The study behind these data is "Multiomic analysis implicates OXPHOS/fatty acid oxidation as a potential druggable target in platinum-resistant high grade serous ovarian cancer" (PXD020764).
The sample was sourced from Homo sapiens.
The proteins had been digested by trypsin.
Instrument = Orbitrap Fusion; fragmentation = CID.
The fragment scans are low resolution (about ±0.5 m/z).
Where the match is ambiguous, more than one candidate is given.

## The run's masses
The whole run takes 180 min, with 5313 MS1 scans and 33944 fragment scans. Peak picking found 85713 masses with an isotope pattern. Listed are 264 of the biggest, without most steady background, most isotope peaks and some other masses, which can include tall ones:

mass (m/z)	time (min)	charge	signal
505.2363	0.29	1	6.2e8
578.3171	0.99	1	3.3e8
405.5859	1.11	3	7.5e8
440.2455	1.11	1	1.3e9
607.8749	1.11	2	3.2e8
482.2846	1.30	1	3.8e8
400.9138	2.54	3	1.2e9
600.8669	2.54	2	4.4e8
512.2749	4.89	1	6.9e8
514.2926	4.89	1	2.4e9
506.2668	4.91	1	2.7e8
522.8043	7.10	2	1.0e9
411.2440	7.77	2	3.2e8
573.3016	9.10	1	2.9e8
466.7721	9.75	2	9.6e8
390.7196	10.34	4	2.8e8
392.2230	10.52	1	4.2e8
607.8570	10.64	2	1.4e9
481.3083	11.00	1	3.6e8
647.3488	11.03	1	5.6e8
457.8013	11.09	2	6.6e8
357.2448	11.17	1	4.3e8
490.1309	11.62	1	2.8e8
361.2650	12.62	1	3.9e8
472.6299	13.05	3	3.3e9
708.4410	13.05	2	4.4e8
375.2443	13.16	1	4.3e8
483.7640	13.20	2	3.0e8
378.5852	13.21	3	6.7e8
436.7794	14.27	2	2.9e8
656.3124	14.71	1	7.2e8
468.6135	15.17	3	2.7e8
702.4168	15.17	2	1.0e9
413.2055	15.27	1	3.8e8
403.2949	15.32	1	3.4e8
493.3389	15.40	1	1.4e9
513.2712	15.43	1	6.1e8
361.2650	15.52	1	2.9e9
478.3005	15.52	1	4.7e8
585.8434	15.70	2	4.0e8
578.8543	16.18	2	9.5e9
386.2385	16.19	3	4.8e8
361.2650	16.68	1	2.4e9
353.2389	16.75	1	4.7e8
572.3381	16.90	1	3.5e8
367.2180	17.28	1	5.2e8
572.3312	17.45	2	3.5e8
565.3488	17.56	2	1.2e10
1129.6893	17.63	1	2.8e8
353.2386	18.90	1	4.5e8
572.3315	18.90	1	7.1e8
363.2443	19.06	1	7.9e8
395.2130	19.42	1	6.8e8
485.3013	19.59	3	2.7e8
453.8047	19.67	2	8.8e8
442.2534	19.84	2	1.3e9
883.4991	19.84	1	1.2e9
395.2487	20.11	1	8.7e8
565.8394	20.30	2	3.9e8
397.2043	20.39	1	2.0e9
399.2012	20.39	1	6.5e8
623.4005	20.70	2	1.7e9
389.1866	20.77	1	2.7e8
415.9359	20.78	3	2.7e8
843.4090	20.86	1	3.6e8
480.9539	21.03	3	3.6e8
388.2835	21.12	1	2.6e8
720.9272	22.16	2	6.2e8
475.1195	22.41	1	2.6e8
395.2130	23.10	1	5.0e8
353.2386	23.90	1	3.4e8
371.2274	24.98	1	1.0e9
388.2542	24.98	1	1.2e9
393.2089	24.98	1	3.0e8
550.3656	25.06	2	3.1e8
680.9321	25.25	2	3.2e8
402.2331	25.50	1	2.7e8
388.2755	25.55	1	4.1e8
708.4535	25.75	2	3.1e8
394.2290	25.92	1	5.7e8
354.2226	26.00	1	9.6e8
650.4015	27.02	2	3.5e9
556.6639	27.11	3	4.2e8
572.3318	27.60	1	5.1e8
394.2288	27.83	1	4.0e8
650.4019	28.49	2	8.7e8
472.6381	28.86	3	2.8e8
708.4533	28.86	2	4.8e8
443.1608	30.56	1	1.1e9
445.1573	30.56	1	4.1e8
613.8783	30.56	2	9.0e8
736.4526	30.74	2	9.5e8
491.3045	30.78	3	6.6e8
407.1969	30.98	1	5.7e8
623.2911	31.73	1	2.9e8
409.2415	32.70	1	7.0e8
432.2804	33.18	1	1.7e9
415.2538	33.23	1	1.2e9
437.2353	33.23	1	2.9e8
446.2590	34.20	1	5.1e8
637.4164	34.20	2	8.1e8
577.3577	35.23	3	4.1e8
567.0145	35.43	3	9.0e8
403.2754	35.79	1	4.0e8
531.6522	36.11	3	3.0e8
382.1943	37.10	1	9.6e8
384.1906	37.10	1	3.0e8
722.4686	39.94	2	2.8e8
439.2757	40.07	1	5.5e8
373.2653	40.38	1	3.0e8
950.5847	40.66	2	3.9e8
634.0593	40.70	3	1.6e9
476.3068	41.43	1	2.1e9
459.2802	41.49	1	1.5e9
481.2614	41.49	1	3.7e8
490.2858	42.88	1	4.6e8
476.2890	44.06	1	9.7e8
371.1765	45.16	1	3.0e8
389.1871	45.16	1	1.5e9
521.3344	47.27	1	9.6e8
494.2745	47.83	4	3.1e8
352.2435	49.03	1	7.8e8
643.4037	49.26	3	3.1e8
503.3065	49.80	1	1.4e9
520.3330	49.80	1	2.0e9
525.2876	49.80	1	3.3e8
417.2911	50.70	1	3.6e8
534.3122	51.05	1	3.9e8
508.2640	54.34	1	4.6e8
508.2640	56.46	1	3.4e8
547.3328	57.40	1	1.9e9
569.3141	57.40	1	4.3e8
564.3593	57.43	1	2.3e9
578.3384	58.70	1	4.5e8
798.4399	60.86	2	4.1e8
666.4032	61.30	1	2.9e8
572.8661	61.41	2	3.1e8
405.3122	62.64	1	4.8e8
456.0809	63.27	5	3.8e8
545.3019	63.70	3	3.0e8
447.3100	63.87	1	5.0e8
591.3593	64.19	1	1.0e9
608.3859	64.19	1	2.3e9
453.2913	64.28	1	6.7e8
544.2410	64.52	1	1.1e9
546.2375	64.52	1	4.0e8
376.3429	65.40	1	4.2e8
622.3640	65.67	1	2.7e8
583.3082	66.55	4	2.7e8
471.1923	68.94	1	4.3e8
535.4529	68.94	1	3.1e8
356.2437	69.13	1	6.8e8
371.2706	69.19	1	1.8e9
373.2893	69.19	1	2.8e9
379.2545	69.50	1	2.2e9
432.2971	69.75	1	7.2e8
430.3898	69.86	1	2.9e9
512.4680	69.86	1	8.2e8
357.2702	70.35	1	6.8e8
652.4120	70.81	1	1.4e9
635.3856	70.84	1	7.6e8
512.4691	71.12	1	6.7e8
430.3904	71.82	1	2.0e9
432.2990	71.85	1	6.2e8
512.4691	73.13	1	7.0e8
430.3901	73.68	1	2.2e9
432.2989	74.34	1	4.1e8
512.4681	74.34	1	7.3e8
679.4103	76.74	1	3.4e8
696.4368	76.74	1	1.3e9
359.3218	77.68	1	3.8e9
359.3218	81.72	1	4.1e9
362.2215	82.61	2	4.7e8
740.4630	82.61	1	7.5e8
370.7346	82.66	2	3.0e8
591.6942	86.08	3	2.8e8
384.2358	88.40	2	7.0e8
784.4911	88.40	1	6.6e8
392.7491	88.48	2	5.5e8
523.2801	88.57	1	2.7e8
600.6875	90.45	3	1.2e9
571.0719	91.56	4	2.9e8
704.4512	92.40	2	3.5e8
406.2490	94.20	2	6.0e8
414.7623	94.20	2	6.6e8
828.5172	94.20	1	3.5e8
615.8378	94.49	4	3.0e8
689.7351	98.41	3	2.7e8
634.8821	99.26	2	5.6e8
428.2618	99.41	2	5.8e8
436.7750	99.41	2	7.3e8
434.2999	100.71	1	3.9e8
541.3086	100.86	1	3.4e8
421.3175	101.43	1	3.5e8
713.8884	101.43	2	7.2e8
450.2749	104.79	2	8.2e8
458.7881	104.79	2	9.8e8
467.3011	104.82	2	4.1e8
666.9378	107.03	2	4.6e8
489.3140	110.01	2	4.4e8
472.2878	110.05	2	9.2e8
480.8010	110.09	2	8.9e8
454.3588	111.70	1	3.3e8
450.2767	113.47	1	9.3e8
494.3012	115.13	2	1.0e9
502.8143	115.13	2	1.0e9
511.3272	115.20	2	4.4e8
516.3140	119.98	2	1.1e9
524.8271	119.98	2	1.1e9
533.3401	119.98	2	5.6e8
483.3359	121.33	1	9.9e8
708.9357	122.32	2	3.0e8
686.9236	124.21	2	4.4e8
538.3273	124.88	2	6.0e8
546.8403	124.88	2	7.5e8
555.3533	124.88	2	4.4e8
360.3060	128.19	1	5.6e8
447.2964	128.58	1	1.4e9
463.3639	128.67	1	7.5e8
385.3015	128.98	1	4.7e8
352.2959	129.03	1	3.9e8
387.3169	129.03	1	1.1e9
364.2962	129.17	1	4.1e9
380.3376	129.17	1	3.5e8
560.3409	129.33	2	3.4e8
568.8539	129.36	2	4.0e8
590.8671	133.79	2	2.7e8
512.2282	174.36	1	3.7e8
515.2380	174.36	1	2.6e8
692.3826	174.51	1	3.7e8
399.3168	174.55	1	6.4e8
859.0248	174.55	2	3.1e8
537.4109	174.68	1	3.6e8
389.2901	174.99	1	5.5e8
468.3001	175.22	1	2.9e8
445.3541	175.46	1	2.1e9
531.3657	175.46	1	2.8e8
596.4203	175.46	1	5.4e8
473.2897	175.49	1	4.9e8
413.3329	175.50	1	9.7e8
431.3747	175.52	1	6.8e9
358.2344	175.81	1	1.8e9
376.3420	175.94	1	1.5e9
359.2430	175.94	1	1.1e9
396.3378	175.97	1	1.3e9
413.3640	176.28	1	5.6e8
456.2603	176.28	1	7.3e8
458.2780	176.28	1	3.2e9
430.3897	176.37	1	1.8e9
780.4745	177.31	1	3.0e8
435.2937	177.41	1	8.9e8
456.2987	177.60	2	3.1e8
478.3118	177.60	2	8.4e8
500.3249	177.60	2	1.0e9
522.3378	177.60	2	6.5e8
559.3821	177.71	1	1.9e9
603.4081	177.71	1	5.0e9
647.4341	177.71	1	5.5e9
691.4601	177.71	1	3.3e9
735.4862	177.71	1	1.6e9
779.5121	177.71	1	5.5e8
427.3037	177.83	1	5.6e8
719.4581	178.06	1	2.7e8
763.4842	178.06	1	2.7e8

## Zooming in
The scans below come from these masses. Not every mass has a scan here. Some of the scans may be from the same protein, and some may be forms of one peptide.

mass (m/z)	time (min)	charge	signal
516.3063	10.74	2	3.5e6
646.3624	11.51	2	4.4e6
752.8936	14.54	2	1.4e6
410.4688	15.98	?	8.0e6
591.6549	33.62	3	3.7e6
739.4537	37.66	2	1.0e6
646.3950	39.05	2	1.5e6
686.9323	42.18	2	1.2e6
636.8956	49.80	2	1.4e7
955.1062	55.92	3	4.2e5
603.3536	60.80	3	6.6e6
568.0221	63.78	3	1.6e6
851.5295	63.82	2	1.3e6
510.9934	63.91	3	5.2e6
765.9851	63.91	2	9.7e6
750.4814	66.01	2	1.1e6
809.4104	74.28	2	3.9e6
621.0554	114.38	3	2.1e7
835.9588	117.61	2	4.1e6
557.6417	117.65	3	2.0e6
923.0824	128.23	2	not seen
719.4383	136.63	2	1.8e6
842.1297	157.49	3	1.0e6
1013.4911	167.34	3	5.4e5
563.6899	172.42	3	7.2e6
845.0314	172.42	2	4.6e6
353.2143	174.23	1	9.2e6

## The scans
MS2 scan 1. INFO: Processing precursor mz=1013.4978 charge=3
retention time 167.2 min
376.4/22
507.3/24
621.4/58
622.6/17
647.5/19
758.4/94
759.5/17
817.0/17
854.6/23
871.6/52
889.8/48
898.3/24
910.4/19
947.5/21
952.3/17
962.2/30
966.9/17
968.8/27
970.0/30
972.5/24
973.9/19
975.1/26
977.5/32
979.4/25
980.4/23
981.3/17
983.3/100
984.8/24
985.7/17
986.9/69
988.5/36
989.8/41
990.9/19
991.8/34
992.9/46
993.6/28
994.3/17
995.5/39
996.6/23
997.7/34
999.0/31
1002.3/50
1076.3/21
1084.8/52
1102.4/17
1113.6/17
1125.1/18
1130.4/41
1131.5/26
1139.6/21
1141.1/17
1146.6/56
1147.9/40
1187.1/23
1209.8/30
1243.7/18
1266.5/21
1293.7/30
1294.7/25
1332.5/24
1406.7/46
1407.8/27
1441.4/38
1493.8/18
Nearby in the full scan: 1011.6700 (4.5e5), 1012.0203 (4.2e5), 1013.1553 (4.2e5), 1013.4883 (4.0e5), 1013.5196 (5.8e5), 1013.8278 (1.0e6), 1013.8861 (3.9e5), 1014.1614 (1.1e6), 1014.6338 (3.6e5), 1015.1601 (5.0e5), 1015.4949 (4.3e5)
Assigned peaks: {"376.4": "y1 +K[TMT6plex]", "507.3": "y2 +M", "621.4": "y3 +N", "758.4": "y4 +H", "871.6": "y5 +L", "1002.3": "y6 +M", "1130.4": "y7 +Q", "1243.7": "y8 +L", "817.0": "y12++", "947.5": "y14++ +FL", "983.3": "b5", "1146.6": "b6 +Y", "1293.7": "b7 +F", "647.5": "b7++", "1406.7": "b8 +L", "1493.8": "b9 +S", "898.3": "b12++ +SNT", "1084.8": "b15++ +LQM", "1141.1": "b16++ +L", "1209.8": "b17++ +H", "1332.5": "b19++ +NM", "1113.6": "y7-NH3", "854.6": "b4 or y5-NH3", "1266.5": "b18++ or y18++", "622.6": "y3 iso1", "759.5": "y4 iso1", "1131.5": "y7 iso1", "1294.7": "b7 iso1", "1407.8": "b8 iso1"}
Proposed peptide: [TMT6plex]-DYC[Carbamidomethyl]WEYFLSSNTLQMLHNMK[TMT6plex] (prob. 90%)
Source protein: ATP-dependent DNA/RNA helicase DHX36 (DHX36, Q9H2U1)

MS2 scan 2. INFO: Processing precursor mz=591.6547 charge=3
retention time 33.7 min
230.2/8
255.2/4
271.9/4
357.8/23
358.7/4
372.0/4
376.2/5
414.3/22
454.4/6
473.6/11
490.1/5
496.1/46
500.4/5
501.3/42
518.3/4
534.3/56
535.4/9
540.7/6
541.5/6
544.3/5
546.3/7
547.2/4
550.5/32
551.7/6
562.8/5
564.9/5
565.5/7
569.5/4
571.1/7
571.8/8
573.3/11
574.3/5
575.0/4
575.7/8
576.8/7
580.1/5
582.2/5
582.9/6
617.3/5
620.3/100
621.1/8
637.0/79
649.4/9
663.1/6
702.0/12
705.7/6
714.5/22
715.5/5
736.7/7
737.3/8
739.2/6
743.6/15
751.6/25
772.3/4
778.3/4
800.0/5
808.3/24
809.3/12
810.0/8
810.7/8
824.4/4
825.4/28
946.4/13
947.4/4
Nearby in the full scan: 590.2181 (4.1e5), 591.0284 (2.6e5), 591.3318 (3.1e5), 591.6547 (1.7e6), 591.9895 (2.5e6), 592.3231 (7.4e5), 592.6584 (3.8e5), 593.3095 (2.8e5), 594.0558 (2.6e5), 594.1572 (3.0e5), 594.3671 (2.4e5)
Assigned peaks: {"534.3": "y4", "649.4": "y5 +D", "778.3": "y6 +E", "946.4": "y8 +PA", "473.6": "y8++", "637.0": "y10++ +K[Acetyl]R", "737.3": "y12++ +AE", "501.3": "b3 +[TMT6plex]-AAE", "620.3": "b9++", "751.6": "b11++ +YV", "800.0": "b12++ +P", "255.2": "y2-NH3", "414.3": "b5++ or b9+++", "535.4": "y4 iso1", "947.4": "y8 iso1"}
Proposed peptide: [TMT6plex]-AAEK[Acetyl]RPAEDYVPR (prob. 99%)
Source protein: Transcription elongation factor A protein-like 3 (TCEAL3, Q969E4) (or a close relative)

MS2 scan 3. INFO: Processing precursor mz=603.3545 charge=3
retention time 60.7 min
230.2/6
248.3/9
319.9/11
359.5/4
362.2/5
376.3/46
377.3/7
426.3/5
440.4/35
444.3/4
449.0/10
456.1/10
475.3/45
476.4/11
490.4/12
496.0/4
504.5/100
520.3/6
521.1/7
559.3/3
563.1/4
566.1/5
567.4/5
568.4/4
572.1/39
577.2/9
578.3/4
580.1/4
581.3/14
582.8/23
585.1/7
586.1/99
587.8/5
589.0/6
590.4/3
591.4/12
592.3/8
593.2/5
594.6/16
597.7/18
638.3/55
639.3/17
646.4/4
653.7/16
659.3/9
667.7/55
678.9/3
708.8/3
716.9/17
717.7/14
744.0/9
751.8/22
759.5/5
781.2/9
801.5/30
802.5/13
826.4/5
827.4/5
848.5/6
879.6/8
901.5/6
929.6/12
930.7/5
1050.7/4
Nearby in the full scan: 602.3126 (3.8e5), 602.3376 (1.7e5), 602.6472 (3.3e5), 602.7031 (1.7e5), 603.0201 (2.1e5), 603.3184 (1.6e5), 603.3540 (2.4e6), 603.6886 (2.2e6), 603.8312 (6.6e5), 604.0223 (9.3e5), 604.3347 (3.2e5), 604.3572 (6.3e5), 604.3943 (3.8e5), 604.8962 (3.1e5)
Assigned peaks: {"376.3": "y1 +K[TMT6plex]", "475.3": "y2 +V", "801.5": "y4 +YY", "929.6": "y5 +Q", "444.3": "b2 +[TMT6plex]-TL", "581.3": "b3 +H", "879.6": "b6 +GLQ", "440.4": "b6++", "504.5": "b7++ +Q", "667.7": "b9++ +YY", "716.9": "b10++ +V", "426.3": "b2-H2O", "319.9": "b4++ or y3++", "586.1": "y7++ or b8++", "638.3": "b4 or y3", "597.7": "precursor-H2O+++", "377.3": "y1 iso1", "476.4": "y2 iso1", "802.5": "y4 iso1", "930.7": "y5 iso1"}
Proposed peptide: [TMT6plex]-TLHGLQQYYVK[TMT6plex] (prob. 99%)
Source protein: ATP-dependent RNA helicase DDX39A (DDX39A, O00148) (or a close relative)

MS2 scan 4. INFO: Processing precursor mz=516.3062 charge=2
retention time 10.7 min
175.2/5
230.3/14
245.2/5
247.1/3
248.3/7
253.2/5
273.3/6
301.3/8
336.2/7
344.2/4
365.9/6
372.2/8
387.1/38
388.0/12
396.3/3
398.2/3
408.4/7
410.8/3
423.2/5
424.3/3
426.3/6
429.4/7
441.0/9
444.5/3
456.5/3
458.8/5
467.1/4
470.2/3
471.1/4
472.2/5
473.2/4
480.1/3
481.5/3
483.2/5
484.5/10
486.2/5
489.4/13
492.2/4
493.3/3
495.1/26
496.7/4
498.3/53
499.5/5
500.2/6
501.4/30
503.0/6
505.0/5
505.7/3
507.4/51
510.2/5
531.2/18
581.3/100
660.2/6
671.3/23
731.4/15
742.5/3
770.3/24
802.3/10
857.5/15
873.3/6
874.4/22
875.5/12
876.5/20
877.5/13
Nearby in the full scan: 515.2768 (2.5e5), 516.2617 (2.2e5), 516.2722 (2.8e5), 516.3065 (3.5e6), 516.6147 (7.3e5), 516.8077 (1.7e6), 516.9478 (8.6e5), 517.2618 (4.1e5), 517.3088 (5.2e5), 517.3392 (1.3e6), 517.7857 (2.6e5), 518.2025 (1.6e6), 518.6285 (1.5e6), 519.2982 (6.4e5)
Assigned peaks: {"175.2": "y1 +R", "531.2": "y4 +K[Acetyl]VS", "660.2": "y5 +E", "731.4": "y6 +A", "301.3": "b1 +[TMT6plex]-A", "372.2": "b2 +A", "501.4": "b3 +E", "671.3": "b4 +K[Acetyl]", "770.3": "b5 +V", "857.5": "b6 +S", "245.2": "y2-NH3", "483.2": "b3-H2O", "273.3": "a1", "507.4": "precursor-H2O++"}
Proposed peptide: [TMT6plex]-AAEK[Acetyl]VSR (prob. 98%)
Source protein: Mediator of DNA damage checkpoint protein 1 (MDC1, Q14676)

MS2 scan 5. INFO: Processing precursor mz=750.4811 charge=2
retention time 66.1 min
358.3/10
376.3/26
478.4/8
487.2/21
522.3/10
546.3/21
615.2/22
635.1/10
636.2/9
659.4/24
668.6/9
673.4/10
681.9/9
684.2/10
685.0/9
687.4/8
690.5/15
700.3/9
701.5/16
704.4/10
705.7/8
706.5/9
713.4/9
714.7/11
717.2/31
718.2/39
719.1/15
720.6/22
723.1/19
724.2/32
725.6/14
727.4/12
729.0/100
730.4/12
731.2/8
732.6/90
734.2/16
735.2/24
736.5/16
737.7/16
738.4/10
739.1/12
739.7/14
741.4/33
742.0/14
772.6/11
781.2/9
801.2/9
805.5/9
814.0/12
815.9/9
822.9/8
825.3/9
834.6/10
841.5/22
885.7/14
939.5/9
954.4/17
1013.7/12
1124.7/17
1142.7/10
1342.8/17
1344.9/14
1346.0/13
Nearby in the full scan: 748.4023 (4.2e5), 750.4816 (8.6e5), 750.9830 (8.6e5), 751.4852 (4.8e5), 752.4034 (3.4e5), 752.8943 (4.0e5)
Assigned peaks: {"376.3": "y1 +K[TMT6plex]", "546.3": "y2 +K[Acetyl]", "659.4": "y3 +L", "772.6": "y4 +L", "885.7": "y5 +L", "1013.7": "y6 +Q", "1142.7": "y7 +E", "487.2": "b2 +[TMT6plex]-QE", "615.2": "b3 +Q", "841.5": "b5 +LL", "954.4": "b6 +L", "1124.7": "b7 +K[Acetyl]", "358.3": "b1 or y1-H2O", "741.4": "precursor-H2O++"}
Proposed peptide: [TMT6plex]-QEQLLLK[Acetyl]K[TMT6plex] (prob. 99%)
Source protein: Signal transducer and activator of transcription 1-alpha/beta (STAT1, P42224)

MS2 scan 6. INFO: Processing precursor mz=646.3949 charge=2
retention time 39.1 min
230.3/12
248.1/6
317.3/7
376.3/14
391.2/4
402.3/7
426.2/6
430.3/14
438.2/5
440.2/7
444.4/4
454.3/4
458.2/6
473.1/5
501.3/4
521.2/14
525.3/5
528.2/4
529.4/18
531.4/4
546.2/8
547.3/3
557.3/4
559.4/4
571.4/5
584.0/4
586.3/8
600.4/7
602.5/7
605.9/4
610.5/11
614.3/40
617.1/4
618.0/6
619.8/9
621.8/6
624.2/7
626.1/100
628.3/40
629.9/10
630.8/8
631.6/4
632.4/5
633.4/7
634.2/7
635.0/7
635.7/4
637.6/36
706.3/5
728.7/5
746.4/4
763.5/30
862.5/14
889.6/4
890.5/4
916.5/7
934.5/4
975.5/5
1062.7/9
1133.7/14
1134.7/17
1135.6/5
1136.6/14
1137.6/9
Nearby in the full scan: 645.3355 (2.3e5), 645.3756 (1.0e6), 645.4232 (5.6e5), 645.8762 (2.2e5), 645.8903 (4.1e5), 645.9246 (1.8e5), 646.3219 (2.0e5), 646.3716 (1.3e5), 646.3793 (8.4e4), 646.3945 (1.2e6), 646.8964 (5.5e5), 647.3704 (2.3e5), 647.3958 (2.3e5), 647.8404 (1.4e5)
Assigned peaks: {"376.3": "y1 +K[TMT6plex]", "706.3": "y3 +C[Carbamidomethyl]K[Acetyl]", "763.5": "y4 +G", "862.5": "y5 +V", "975.5": "y6 +L", "317.3": "b1 +[TMT6plex]-S", "430.3": "b2 +L", "529.4": "b3 +V", "586.3": "b4 +G", "916.5": "b6 +C[Carbamidomethyl]K[Acetyl]", "402.3": "a2", "501.3": "a3", "637.6": "precursor-H2O++"}
Proposed peptide: [TMT6plex]-SLVGC[Carbamidomethyl]K[Acetyl]K[TMT6plex] (prob. 99%)
Source protein: CASP8-associated protein 2 (CASP8AP2, Q9UKL3)

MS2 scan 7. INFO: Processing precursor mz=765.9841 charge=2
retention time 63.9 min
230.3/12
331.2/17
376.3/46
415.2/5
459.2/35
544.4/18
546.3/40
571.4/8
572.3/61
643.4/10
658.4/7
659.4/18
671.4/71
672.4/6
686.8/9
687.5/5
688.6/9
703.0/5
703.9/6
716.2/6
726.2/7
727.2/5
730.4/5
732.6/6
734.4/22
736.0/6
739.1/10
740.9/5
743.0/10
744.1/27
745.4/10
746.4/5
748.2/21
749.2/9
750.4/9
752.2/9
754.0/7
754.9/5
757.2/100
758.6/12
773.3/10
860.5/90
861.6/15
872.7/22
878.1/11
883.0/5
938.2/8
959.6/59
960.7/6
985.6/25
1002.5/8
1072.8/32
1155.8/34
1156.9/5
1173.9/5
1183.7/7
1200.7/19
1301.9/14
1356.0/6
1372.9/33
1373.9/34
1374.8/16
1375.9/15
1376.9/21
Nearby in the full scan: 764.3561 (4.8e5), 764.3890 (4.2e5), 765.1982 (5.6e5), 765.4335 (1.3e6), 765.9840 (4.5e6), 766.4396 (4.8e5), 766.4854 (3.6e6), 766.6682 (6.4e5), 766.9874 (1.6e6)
Assigned peaks: {"376.3": "y1 +K[TMT6plex]", "546.3": "y2 +K[Acetyl]", "659.4": "y3 +L", "773.3": "y4 +N", "860.5": "y5 +S", "959.6": "y6 +V", "1072.8": "y7 +L", "1200.7": "y8 +Q", "331.2": "b1 +[TMT6plex]-T", "459.2": "b2 +Q", "572.3": "b3 +L", "671.4": "b4 +V", "758.6": "b5 +S", "985.6": "b7 +NL", "1155.8": "b8 +K[Acetyl]", "1183.7": "y8-NH3", "544.4": "a3", "643.4": "a4", "730.4": "a5", "757.2": "precursor-H2O++", "672.4": "b4 iso1", "861.6": "y5 iso1", "960.7": "y6 iso1", "1156.9": "b8 iso1"}
Proposed peptide: [TMT6plex]-TQLVSNLK[Acetyl]K[TMT6plex] (prob. 99%)
Source protein: Aspartate aminotransferase, mitochondrial (GOT2, P00505)

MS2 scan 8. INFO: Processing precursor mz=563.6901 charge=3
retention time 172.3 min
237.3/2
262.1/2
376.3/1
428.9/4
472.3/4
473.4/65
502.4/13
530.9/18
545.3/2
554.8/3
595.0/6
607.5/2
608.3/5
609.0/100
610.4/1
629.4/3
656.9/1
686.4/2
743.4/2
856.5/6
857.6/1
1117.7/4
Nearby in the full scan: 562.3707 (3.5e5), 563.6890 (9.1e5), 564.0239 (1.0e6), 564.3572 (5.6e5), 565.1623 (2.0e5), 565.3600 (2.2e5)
Assigned peaks: {"376.3": "y1 +K[TMT6plex]", "473.4": "y2 +P", "237.3": "y2++", "629.4": "y4 +GV", "686.4": "y5 +G", "743.4": "b5", "856.5": "b6 +L", "428.9": "b6++", "502.4": "b7++ +F", "530.9": "b8++ +G", "1117.7": "b9 +G", "609.0": "b10++ +V", "857.6": "b6 iso1"}
Proposed peptide: [TMT6plex]-GVLLMLFGGVPK[TMT6plex] (prob. 99%)
Source protein: DNA replication licensing factor MCM6 (MCM6, Q14566)

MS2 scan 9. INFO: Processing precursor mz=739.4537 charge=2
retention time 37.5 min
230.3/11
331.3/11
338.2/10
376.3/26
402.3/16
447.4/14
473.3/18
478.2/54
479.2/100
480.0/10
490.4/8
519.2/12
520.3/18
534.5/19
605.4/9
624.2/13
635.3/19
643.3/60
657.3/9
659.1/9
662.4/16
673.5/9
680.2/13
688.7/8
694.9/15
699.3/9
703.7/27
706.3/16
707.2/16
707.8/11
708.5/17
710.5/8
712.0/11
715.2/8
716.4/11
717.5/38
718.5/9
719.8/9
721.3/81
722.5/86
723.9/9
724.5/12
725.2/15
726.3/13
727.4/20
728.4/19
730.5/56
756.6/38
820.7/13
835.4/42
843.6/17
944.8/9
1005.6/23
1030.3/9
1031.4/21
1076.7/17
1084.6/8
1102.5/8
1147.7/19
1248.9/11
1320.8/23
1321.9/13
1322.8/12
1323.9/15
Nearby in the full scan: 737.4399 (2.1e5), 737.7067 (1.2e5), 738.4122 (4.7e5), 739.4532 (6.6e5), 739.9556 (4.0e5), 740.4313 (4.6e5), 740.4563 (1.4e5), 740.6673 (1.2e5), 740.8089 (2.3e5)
Assigned peaks: {"376.3": "y1 +K[TMT6plex]", "447.4": "y2 +A", "534.5": "y3 +S", "635.3": "y4 +T", "722.5": "y5 +S", "835.4": "y6 +L", "1005.6": "y7 +K[Acetyl]", "1076.7": "y8 +A", "1147.7": "y9 +A", "331.3": "b1 +[TMT6plex]-T", "402.3": "b2 +A", "473.3": "b3 +A", "643.3": "b4 +K[Acetyl]", "756.6": "b5 +L", "843.6": "b6 +S", "944.8": "b7 +T", "1031.4": "b8 +S", "1102.5": "b9 +A", "1084.6": "b9-H2O", "730.5": "precursor-H2O++"}
Proposed peptide: [TMT6plex]-TAAK[Acetyl]LSTSAK[TMT6plex] (prob. 99%)
Source protein: Ubiquitin-conjugating enzyme E2 E2 (UBE2E2, Q96LR5)

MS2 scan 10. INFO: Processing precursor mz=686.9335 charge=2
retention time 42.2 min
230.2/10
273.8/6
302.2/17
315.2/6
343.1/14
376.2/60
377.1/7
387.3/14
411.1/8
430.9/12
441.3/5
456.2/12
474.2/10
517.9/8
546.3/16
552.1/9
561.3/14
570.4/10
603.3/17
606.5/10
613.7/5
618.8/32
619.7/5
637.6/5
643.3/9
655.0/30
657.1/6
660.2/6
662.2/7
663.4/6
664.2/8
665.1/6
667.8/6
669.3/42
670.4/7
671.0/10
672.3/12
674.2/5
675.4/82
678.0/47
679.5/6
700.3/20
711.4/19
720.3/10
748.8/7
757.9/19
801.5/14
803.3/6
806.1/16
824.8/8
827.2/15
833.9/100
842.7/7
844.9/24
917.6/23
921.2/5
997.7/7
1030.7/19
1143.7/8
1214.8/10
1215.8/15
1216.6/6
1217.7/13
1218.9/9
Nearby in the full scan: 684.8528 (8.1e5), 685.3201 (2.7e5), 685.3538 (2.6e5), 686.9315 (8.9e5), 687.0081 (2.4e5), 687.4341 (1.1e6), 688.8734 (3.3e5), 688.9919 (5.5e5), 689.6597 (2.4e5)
Assigned peaks: {"376.2": "y1 +K[TMT6plex]", "546.3": "y2 +K[Acetyl]", "675.4": "y3 +E", "803.3": "y4 +Q", "917.6": "y5 +N", "1030.7": "y6 +I", "343.1": "b1 +[TMT6plex]-L", "456.2": "b2 +I", "570.4": "b3 +N", "827.2": "b5 +QE", "997.7": "b6 +K[Acetyl]", "315.2": "a1", "678.0": "precursor-H2O++", "377.1": "y1 iso1"}
Proposed peptide: [TMT6plex]-LINQEK[Acetyl]K[TMT6plex] (prob. 85%)
Source protein: ATP-dependent DNA/RNA helicase DHX36 (DHX36, Q9H2U1)

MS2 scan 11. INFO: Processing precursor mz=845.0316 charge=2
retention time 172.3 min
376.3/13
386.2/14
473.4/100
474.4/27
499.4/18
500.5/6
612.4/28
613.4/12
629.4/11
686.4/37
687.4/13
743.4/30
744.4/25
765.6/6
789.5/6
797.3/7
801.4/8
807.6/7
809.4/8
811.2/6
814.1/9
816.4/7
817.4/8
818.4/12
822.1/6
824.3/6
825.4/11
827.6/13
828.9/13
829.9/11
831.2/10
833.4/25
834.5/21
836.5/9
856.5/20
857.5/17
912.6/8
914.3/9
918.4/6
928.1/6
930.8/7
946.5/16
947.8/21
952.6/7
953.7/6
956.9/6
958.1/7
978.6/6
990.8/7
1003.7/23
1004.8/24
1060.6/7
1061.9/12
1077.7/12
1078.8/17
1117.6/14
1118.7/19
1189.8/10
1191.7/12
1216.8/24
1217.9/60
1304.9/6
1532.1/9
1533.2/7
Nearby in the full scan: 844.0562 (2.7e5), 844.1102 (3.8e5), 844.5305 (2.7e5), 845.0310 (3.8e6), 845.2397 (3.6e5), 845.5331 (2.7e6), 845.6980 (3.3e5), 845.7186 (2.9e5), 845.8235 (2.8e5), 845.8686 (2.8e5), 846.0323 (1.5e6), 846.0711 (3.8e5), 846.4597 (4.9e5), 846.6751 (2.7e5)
Same neutral mass as scan 8, in a different charge state and at about the same time. The peaks in common include that scan's b5, b6, b9, y1, y2, y4 and y5.
Assigned peaks: {"376.3": "y1 +K[TMT6plex]", "473.4": "y2 +P", "629.4": "y4 +GV", "686.4": "y5 +G", "833.4": "y6 +F", "946.5": "y7 +L", "1077.7": "y8 +M", "386.2": "b2 +[TMT6plex]-GV", "499.4": "b3 +L", "612.4": "b4 +L", "743.4": "b5 +M", "856.5": "b6 +L", "1003.7": "b7 +F", "1117.6": "b9 +GG", "1216.8": "b10 +V", "816.4": "y6-NH3", "474.4": "y2 iso1", "500.5": "b3 iso1", "613.4": "b4 iso1", "687.4": "y5 iso1"}
Proposed peptide: [TMT6plex]-GVLLMLFGGVPK[TMT6plex] (prob. 99%)
Source protein: DNA replication licensing factor MCM6 (MCM6, Q14566)

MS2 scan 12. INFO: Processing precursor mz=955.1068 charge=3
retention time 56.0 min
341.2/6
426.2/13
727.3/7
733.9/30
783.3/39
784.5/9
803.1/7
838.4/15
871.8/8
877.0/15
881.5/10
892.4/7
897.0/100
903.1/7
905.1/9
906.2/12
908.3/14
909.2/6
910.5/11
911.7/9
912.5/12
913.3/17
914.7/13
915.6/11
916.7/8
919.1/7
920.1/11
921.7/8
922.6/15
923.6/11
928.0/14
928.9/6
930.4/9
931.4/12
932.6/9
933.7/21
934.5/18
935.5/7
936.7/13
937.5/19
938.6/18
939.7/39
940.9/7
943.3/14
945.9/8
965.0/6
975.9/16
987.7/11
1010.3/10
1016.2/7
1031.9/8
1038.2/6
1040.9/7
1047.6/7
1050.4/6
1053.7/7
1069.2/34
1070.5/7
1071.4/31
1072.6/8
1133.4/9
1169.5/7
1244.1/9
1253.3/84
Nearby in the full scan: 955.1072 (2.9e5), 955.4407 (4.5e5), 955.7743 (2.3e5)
Assigned peaks: {"426.2": "y4", "783.3": "y7 +PEM", "733.9": "y13++", "897.0": "y16++ +PTQ", "975.9": "y18++ +GT", "1069.2": "y20++ +GE", "1133.4": "y21++ +E", "1169.5": "y22++ +A", "1253.3": "y24++ +PA", "727.3": "b8", "913.3": "b10 +GE", "1071.4": "b12 +GT", "1244.1": "y24-H2O++", "912.5": "y8 or y27+++", "784.5": "y7 iso1", "1072.6": "b12 iso1"}
Proposed peptide: [Acetyl]-SASAPAAEGEGTPTQPASEK[Acetyl]EPEMPGPR (prob. 90%)
Source protein: Protein DEK (DEK, P35659)

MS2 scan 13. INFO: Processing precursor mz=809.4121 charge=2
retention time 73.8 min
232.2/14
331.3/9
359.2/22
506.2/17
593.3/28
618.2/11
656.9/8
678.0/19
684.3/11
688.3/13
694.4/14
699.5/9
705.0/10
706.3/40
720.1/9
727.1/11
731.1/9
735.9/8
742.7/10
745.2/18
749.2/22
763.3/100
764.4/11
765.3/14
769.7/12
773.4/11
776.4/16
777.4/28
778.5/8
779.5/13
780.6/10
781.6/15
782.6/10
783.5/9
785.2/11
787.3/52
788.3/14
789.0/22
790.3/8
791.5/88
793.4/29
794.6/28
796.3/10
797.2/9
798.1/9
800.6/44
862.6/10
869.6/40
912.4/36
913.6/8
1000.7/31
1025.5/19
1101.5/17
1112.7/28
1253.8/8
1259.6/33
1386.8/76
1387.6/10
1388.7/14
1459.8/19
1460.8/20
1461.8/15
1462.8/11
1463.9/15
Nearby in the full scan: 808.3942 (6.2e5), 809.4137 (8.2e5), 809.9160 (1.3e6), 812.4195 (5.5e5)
Assigned peaks: {"232.2": "y2 +GR", "618.2": "y5 +TK[Acetyl]D", "749.2": "y6 +M", "912.4": "y7 +Y", "1025.5": "y8 +I", "1112.7": "y9 +S", "1259.6": "y10 +F", "359.2": "b1 +[TMT6plex]-E", "506.2": "b2 +F", "593.3": "b3 +S", "706.3": "b4 +I", "869.6": "b5 +Y", "1000.7": "b6 +M", "1101.5": "b7 +T", "1386.8": "b9 +K[Acetyl]D", "688.3": "b4-H2O", "1253.8": "b8-H2O", "331.3": "a1", "800.6": "precursor-H2O++", "913.6": "y7 iso1", "1387.6": "b9 iso1"}
Proposed peptide: [TMT6plex]-EFSIYMTK[Acetyl]DGR (prob. 99%)
Source protein: Aspartate aminotransferase, mitochondrial (GOT2, P00505)

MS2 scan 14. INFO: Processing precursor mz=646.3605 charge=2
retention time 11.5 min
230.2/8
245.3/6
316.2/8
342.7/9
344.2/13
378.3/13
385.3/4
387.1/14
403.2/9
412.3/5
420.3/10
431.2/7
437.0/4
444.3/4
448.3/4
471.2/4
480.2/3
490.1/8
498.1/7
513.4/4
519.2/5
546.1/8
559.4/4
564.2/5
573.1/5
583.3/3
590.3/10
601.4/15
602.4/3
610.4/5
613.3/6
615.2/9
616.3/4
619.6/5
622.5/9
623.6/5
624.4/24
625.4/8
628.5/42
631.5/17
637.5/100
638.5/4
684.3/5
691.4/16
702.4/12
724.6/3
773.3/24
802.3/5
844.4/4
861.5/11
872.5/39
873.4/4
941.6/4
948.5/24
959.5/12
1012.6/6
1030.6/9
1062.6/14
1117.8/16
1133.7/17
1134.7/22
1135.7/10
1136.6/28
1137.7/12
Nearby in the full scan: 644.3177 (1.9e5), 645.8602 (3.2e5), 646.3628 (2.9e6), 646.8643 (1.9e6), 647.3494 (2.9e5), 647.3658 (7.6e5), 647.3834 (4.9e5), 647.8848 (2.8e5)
Assigned peaks: {"420.3": "y4", "590.3": "y6 +AV", "691.4": "y7 +T", "861.5": "y8 +K[Acetyl]", "948.5": "y9 +S", "344.2": "b1 +[TMT6plex]-N", "431.2": "b2 +S", "601.4": "b3 +K[Acetyl]", "702.4": "b4 +T", "773.3": "b5 +A", "872.5": "b6 +V", "959.5": "b7 +S", "1030.6": "b8 +A", "583.3": "b3-H2O", "941.6": "b7-H2O", "1012.6": "b8-H2O", "403.2": "a2 or y4-NH3", "637.5": "precursor-H2O++", "602.4": "b3 iso1", "873.4": "b6 iso1"}
Proposed peptide: [TMT6plex]-NSK[Acetyl]TAVSASR (prob. 99%)
Source protein: Double-strand break repair protein MRE11 (MRE11, P49959)

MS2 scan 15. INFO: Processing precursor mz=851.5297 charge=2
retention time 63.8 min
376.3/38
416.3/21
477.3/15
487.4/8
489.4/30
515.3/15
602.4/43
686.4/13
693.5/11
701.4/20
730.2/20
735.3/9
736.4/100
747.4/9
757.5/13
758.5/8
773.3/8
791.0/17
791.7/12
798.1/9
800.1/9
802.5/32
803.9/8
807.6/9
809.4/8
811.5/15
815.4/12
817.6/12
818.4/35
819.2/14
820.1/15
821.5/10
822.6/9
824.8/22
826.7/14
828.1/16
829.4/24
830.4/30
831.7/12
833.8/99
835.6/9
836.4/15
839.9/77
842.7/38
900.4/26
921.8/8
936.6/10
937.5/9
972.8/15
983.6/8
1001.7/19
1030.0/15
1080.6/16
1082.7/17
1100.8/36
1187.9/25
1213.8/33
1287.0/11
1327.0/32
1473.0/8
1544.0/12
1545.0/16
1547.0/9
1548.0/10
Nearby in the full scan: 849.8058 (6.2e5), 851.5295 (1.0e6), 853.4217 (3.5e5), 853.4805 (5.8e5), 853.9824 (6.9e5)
Assigned peaks: {"376.3": "y1 +K[TMT6plex]", "489.4": "y2 +I", "701.4": "y4 +VI", "802.5": "y5 +T", "972.8": "y6 +K[Acetyl]", "1100.8": "y7 +Q", "1187.9": "y8 +S", "1287.0": "y9 +V", "416.3": "b2 +[TMT6plex]-GE", "515.3": "b3 +V", "900.4": "b6 +SQK[Acetyl]", "1001.7": "b7 +T", "1213.8": "b9 +VI", "1327.0": "b10 +I", "983.6": "b7-H2O", "1082.7": "b8-H2O", "487.4": "a3", "602.4": "b4 or y3", "842.7": "precursor-H2O++"}
Proposed peptide: [TMT6plex]-GEVSQK[Acetyl]TVIIK[TMT6plex] (prob. 99%)
Source protein: Mediator of DNA damage checkpoint protein 1 (MDC1, Q14676)

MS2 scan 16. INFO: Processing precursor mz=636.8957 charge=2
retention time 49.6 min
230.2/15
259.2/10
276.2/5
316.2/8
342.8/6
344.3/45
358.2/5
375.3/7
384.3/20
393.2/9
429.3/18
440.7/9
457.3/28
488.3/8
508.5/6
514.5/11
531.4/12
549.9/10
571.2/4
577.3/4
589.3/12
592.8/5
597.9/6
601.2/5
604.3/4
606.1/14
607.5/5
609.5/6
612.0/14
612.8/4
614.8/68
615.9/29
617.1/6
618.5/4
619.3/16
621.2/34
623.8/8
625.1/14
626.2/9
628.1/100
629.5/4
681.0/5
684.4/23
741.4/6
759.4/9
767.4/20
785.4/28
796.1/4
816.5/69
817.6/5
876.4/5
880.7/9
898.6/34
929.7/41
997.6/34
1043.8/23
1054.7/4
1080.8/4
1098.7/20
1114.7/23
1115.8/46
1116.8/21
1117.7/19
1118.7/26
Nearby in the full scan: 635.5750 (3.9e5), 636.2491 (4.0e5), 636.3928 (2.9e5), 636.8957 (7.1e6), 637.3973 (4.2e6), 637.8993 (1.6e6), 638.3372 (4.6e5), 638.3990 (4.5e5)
Assigned peaks: {"276.2": "y2 +TR", "375.3": "y3 +V", "488.3": "y4 +L", "589.3": "y5 +T", "759.4": "y6 +K[Acetyl]", "816.5": "y7 +G", "929.7": "y8 +I", "344.3": "b1 +[TMT6plex]-N", "457.3": "b2 +I", "684.4": "b4 +GK[Acetyl]", "342.8": "b4++", "785.4": "b5 +T", "393.2": "b5++", "898.6": "b6 +L", "997.6": "b7 +V", "1098.7": "b8 +T", "549.9": "b8++", "259.2": "y2-NH3", "358.2": "y3-NH3", "741.4": "y6-H2O", "1080.8": "b8-H2O", "316.2": "a1", "429.3": "a2", "628.1": "precursor-H2O++", "817.6": "y7 iso1"}
Proposed peptide: [TMT6plex]-NIGK[Acetyl]TLVTR (prob. 99%)
Source protein: Small ribosomal subunit protein eS1 (RPS3A, P61247)

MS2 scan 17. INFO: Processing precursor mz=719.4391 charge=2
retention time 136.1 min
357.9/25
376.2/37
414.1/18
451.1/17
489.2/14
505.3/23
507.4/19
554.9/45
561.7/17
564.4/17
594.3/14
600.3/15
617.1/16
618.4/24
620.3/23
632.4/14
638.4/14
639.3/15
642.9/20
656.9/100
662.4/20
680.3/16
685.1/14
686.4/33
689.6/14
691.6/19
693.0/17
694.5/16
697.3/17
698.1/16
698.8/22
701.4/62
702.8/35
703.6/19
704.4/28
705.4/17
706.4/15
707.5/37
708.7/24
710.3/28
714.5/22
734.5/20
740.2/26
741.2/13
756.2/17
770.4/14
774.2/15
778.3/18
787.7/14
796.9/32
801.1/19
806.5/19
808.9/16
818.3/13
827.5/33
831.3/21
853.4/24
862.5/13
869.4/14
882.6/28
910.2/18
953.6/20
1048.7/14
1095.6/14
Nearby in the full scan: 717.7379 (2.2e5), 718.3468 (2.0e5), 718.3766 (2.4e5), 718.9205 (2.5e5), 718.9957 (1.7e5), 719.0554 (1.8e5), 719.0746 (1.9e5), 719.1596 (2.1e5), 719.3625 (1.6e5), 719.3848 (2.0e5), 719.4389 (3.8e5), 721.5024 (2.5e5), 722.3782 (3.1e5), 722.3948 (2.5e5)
Assigned peaks: {"376.2": "y1 +K[TMT6plex]", "507.4": "y2 +M", "620.3": "y3 +L", "806.5": "y4 +W", "953.6": "y5 +F", "1095.6": "y7 +AA", "414.1": "b2 +[TMT6plex]-LA", "632.4": "b4 +AF", "818.3": "b5 +W", "489.2": "y2-H2O", "710.3": "precursor-H2O++"}
Proposed peptide: [TMT6plex]-LAAFWLMK[TMT6plex] (prob. 90%)
Source protein: Regulator of microtubule dynamics protein 1 (RMDN1, Q96DB5)

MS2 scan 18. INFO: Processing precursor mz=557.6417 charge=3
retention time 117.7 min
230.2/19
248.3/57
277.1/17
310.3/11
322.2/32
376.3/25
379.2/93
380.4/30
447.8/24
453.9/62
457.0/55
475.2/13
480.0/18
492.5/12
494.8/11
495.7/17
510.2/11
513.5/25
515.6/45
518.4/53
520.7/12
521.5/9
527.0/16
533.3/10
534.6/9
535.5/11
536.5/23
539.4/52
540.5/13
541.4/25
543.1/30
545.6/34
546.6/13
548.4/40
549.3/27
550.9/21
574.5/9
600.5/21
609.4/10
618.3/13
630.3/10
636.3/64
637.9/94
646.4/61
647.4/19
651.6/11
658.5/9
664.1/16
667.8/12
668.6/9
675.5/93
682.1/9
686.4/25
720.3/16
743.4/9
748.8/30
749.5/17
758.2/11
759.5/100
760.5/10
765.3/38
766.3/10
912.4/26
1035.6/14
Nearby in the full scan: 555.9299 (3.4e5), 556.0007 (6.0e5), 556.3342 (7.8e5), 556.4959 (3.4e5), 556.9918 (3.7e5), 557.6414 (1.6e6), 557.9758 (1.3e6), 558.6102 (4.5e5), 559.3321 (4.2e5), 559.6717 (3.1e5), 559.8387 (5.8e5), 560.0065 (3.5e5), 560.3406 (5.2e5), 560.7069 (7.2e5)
Assigned peaks: {"322.2": "y2 +FR", "379.2": "y3 +G", "636.3": "y5 +SK[Acetyl]", "765.3": "y6 +E", "912.4": "y7 +F", "457.0": "y7++", "513.5": "y8++ +I", "646.4": "b4", "759.5": "b5 +I", "453.9": "b6++ +F", "1035.6": "b7 +E", "518.4": "b7++", "675.5": "b10++ +SK[Acetyl]G", "748.8": "b11++ +F", "637.9": "b9-H2O++", "618.3": "y5-H2O or a4", "380.4": "y3 iso1", "647.4": "b4 iso1", "760.5": "b5 iso1", "766.3": "y6 iso1"}
Proposed peptide: [TMT6plex]-FPTAIFESK[Acetyl]GFR (prob. 99%)
Source protein: Histone-lysine N-methyltransferase NSD3 (NSD3, Q9BZ95)

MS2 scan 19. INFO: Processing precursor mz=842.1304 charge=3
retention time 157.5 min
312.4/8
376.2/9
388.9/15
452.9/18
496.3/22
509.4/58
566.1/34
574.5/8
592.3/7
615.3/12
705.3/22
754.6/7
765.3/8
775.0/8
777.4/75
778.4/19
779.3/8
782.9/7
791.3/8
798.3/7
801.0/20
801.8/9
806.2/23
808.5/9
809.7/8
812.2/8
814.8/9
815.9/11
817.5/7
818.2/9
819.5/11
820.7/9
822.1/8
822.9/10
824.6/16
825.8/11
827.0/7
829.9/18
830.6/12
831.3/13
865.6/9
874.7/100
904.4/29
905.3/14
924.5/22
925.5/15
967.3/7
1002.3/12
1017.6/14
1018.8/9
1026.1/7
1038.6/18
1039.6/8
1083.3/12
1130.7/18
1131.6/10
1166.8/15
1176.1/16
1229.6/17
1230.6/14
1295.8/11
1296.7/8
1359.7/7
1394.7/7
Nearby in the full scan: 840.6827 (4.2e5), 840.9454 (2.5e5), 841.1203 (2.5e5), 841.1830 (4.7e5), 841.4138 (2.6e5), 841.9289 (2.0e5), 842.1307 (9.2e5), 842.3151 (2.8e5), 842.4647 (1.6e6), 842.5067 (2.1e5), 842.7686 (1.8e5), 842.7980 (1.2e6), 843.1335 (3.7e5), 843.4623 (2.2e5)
Assigned peaks: {"496.3": "y4", "777.4": "y7 +PAI", "924.5": "y8 +F", "1038.6": "y9 +N", "1295.8": "y11 +EQ", "1394.7": "y12 +V", "754.6": "y13++ +L", "967.3": "y17++", "592.3": "b3 +[TMT6plex]-C[Carbamidomethyl]MA", "705.3": "b4 +L", "904.4": "b6 +AQ", "452.9": "b6++", "1017.6": "b7 +L", "509.4": "b7++", "1130.7": "b8 +L", "566.1": "b8++", "1229.6": "b9 +V", "801.0": "b12++ +EQN", "874.7": "b13++ +F", "1176.1": "b19++", "865.6": "b13-H2O++", "1166.8": "b19-H2O++ or y10", "778.4": "y7 iso1", "905.3": "b6 iso1", "925.5": "y8 iso1", "1039.6": "y9 iso1", "1131.6": "b8 iso1", "1230.6": "b9 iso1", "1296.7": "y11 iso1"}
Proposed peptide: [TMT6plex]-C[Carbamidomethyl]MALAQLLVEQNFPAIAIHR (prob. 99%)
Source protein: ATP-dependent RNA helicase DDX39A (DDX39A, O00148)

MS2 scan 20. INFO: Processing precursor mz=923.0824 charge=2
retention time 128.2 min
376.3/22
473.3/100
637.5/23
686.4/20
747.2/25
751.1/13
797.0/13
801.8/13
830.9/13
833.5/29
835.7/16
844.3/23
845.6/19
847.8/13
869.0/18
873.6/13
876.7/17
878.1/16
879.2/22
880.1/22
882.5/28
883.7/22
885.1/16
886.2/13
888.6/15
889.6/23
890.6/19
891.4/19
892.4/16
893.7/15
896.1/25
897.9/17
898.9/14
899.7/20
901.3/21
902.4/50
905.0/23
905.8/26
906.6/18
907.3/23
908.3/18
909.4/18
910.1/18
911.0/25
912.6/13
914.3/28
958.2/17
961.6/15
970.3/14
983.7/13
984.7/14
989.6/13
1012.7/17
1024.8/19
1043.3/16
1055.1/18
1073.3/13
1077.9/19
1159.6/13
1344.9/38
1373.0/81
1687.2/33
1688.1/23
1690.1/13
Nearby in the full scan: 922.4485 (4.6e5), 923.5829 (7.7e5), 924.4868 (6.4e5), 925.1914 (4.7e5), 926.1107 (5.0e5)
Against scan 11, the neutral mass is about 156.10 Da heavier. Recurring here: that scan's y1, y2, y5 and y6. Shifted by that mass: scan 11's b6 to 1012.7 (b7 here).
Assigned peaks: {"376.3": "y1 +K[TMT6plex]", "473.3": "y2 +P", "686.4": "y5 +GGV", "833.5": "y6 +F", "1012.7": "b7", "882.5": "b6-NH3", "984.7": "a7", "637.5": "b4-H2O or b10++", "914.3": "precursor-H2O++"}
Proposed peptide: [TMT6plex]-RGVLLMLFGGVPK[TMT6plex] (prob. 99%)
Source protein: DNA replication licensing factor MCM6 (MCM6, Q14566)

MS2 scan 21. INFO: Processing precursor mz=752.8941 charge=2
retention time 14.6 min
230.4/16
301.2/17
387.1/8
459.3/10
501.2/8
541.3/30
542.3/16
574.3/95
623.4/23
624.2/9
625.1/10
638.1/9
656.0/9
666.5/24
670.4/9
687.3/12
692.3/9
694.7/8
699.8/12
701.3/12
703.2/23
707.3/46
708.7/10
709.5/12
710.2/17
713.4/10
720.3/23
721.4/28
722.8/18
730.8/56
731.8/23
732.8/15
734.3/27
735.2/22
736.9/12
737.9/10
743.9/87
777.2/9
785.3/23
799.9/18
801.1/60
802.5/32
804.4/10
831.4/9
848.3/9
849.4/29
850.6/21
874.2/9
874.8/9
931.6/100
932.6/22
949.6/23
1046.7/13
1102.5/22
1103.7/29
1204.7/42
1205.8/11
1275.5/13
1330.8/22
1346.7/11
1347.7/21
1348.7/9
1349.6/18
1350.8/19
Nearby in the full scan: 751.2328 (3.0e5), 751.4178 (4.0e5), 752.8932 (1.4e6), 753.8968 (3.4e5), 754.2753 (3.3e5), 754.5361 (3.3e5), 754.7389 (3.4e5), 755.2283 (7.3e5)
Assigned peaks: {"802.5": "y7", "931.6": "y8 +E", "1046.7": "y9 +D", "1103.7": "y10 +G", "1204.7": "y11 +T", "301.2": "b1 +[TMT6plex]-A", "459.3": "b3 +TG", "574.3": "b4 +D", "703.2": "b5 +E", "804.4": "b6 +T", "1102.5": "b9 +GAK[Acetyl]", "1330.8": "b11 +VE", "743.9": "precursor-H2O++", "1205.8": "y11 iso1"}
Proposed peptide: [TMT6plex]-ATGDETGAK[Acetyl]VER (prob. 99%)
Source protein: Small ribosomal subunit protein eS1 (RPS3A, P61247)

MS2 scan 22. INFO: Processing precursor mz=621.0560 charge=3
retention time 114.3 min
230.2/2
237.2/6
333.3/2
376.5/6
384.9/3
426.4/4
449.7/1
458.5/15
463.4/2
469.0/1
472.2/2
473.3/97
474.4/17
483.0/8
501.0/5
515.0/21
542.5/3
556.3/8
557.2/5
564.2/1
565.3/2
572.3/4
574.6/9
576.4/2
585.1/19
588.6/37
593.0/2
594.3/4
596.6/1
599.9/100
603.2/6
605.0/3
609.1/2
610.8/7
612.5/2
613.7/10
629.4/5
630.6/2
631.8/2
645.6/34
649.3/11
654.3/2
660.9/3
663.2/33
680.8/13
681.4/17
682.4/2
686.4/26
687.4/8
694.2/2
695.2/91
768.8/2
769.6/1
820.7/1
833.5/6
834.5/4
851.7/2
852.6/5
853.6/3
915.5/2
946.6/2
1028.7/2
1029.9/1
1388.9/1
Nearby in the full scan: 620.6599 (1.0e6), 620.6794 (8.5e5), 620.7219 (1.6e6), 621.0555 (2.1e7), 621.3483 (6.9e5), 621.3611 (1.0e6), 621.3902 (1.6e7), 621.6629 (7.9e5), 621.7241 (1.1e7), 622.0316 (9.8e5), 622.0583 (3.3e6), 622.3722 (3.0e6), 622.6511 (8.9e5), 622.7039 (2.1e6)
Relative to scan 20, the neutral mass is about 16.00 Da heavier. Shared peaks include that scan's y2, y5 and y6. Moved by the same mass: that scan's b7 to 1028.7.
Assigned peaks: {"473.3": "y2 +PK[TMT6plex]", "237.2": "y2++", "572.3": "y3 +V", "629.4": "y4 +G", "686.4": "y5 +G", "833.5": "y6 +F", "946.6": "y7 +L", "542.5": "b3 +[TMT6plex]-RGV", "384.9": "b5++ +LL", "915.5": "b6 +M[Oxidation]", "458.5": "b6++", "1028.7": "b7 +L", "515.0": "b7++", "588.6": "b8++ +F", "645.6": "b10++ +GG", "695.2": "b11++ +V", "474.4": "y2 iso1", "630.6": "y4 iso1", "687.4": "y5 iso1", "834.5": "y6 iso1", "1029.9": "b7 iso1"}
Proposed peptide: [TMT6plex]-RGVLLM[Oxidation]LFGGVPK[TMT6plex] (prob. 99%)
Source protein: DNA replication licensing factor MCM6 (MCM6, Q14566)

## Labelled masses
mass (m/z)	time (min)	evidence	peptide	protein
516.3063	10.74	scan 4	[TMT6plex]-AAEK[Acetyl]VSR	MDC1
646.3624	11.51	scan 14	[TMT6plex]-NSK[Acetyl]TAVSASR	MRE11
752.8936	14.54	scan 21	[TMT6plex]-ATGDETGAK[Acetyl]VER	RPS3A
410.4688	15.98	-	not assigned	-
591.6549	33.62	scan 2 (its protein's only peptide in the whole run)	[TMT6plex]-AAEK[Acetyl]RPAEDYVPR	TCEAL3 (or a close relative) (rests on one peptide)
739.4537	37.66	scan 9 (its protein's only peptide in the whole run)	[TMT6plex]-TAAK[Acetyl]LSTSAK[TMT6plex]	UBE2E2 (rests on one peptide)
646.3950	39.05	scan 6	[TMT6plex]-SLVGC[Carbamidomethyl]K[Acetyl]K[TMT6plex]	CASP8AP2
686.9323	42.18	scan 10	[TMT6plex]-LINQEK[Acetyl]K[TMT6plex]	DHX36
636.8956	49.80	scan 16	[TMT6plex]-NIGK[Acetyl]TLVTR	RPS3A
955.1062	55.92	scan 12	[Acetyl]-SASAPAAEGEGTPTQPASEK[Acetyl]EPEMPGPR	DEK
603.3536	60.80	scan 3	[TMT6plex]-TLHGLQQYYVK[TMT6plex]	DDX39A (or a close relative)
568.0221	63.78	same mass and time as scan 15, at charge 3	[TMT6plex]-GEVSQK[Acetyl]TVIIK[TMT6plex]	MDC1
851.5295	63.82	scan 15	[TMT6plex]-GEVSQK[Acetyl]TVIIK[TMT6plex]	MDC1
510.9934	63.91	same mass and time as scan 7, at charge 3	[TMT6plex]-TQLVSNLK[Acetyl]K[TMT6plex]	GOT2
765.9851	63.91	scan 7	[TMT6plex]-TQLVSNLK[Acetyl]K[TMT6plex]	GOT2
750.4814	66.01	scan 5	[TMT6plex]-QEQLLLK[Acetyl]K[TMT6plex]	STAT1
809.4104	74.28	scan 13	[TMT6plex]-EFSIYMTK[Acetyl]DGR	GOT2
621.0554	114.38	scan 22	[TMT6plex]-RGVLLM[Oxidation]LFGGVPK[TMT6plex]	MCM6
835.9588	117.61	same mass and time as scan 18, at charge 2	[TMT6plex]-FPTAIFESK[Acetyl]GFR	NSD3
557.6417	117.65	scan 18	[TMT6plex]-FPTAIFESK[Acetyl]GFR	NSD3
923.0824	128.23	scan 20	[TMT6plex]-RGVLLMLFGGVPK[TMT6plex]	MCM6
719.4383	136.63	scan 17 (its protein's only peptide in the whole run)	[TMT6plex]-LAAFWLMK[TMT6plex]	RMDN1 (rests on one peptide)
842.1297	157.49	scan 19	[TMT6plex]-C[Carbamidomethyl]MALAQLLVEQNFPAIAIHR	DDX39A
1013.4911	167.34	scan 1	[TMT6plex]-DYC[Carbamidomethyl]WEYFLSSNTLQMLHNMK[TMT6plex]	DHX36
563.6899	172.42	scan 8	[TMT6plex]-GVLLMLFGGVPK[TMT6plex]	MCM6
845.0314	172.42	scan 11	[TMT6plex]-GVLLMLFGGVPK[TMT6plex]	MCM6
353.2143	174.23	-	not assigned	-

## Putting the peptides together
- Scans 1 and 10: 2 peptides of ATP-dependent DNA/RNA helicase DHX36 (DHX36, Q9H2U1). These scans cover residues 147-153 and 779-798 of its 1008 residues.
- Scans 3 and 19: 2 peptides of ATP-dependent RNA helicase DDX39A (DDX39A, O00148). These scans cover residues 257-267 and 299-318 of its 427 residues. 1 of the peptides could also come from a close relative.
- Scans 4 and 15: 2 peptides of Mediator of DNA damage checkpoint protein 1 (MDC1, Q14676). These scans cover residues 1022-1028 and 1830-1840 of its 2089 residues.
- Scans 7 and 13: 2 peptides of Aspartate aminotransferase, mitochondrial (GOT2, P00505). These scans cover residues 356-364 and 397-407 of its 430 residues.
- Scans 8, 11, 20 and 22: 2 peptides of DNA replication licensing factor MCM6 (MCM6, Q14566). These scans cover residues 366-378 of its 821 residues.
- Scans 16 and 21: 2 peptides of Small ribosomal subunit protein eS1 (RPS3A, P61247). These scans cover residues 43-51 and 241-252 of its 264 residues.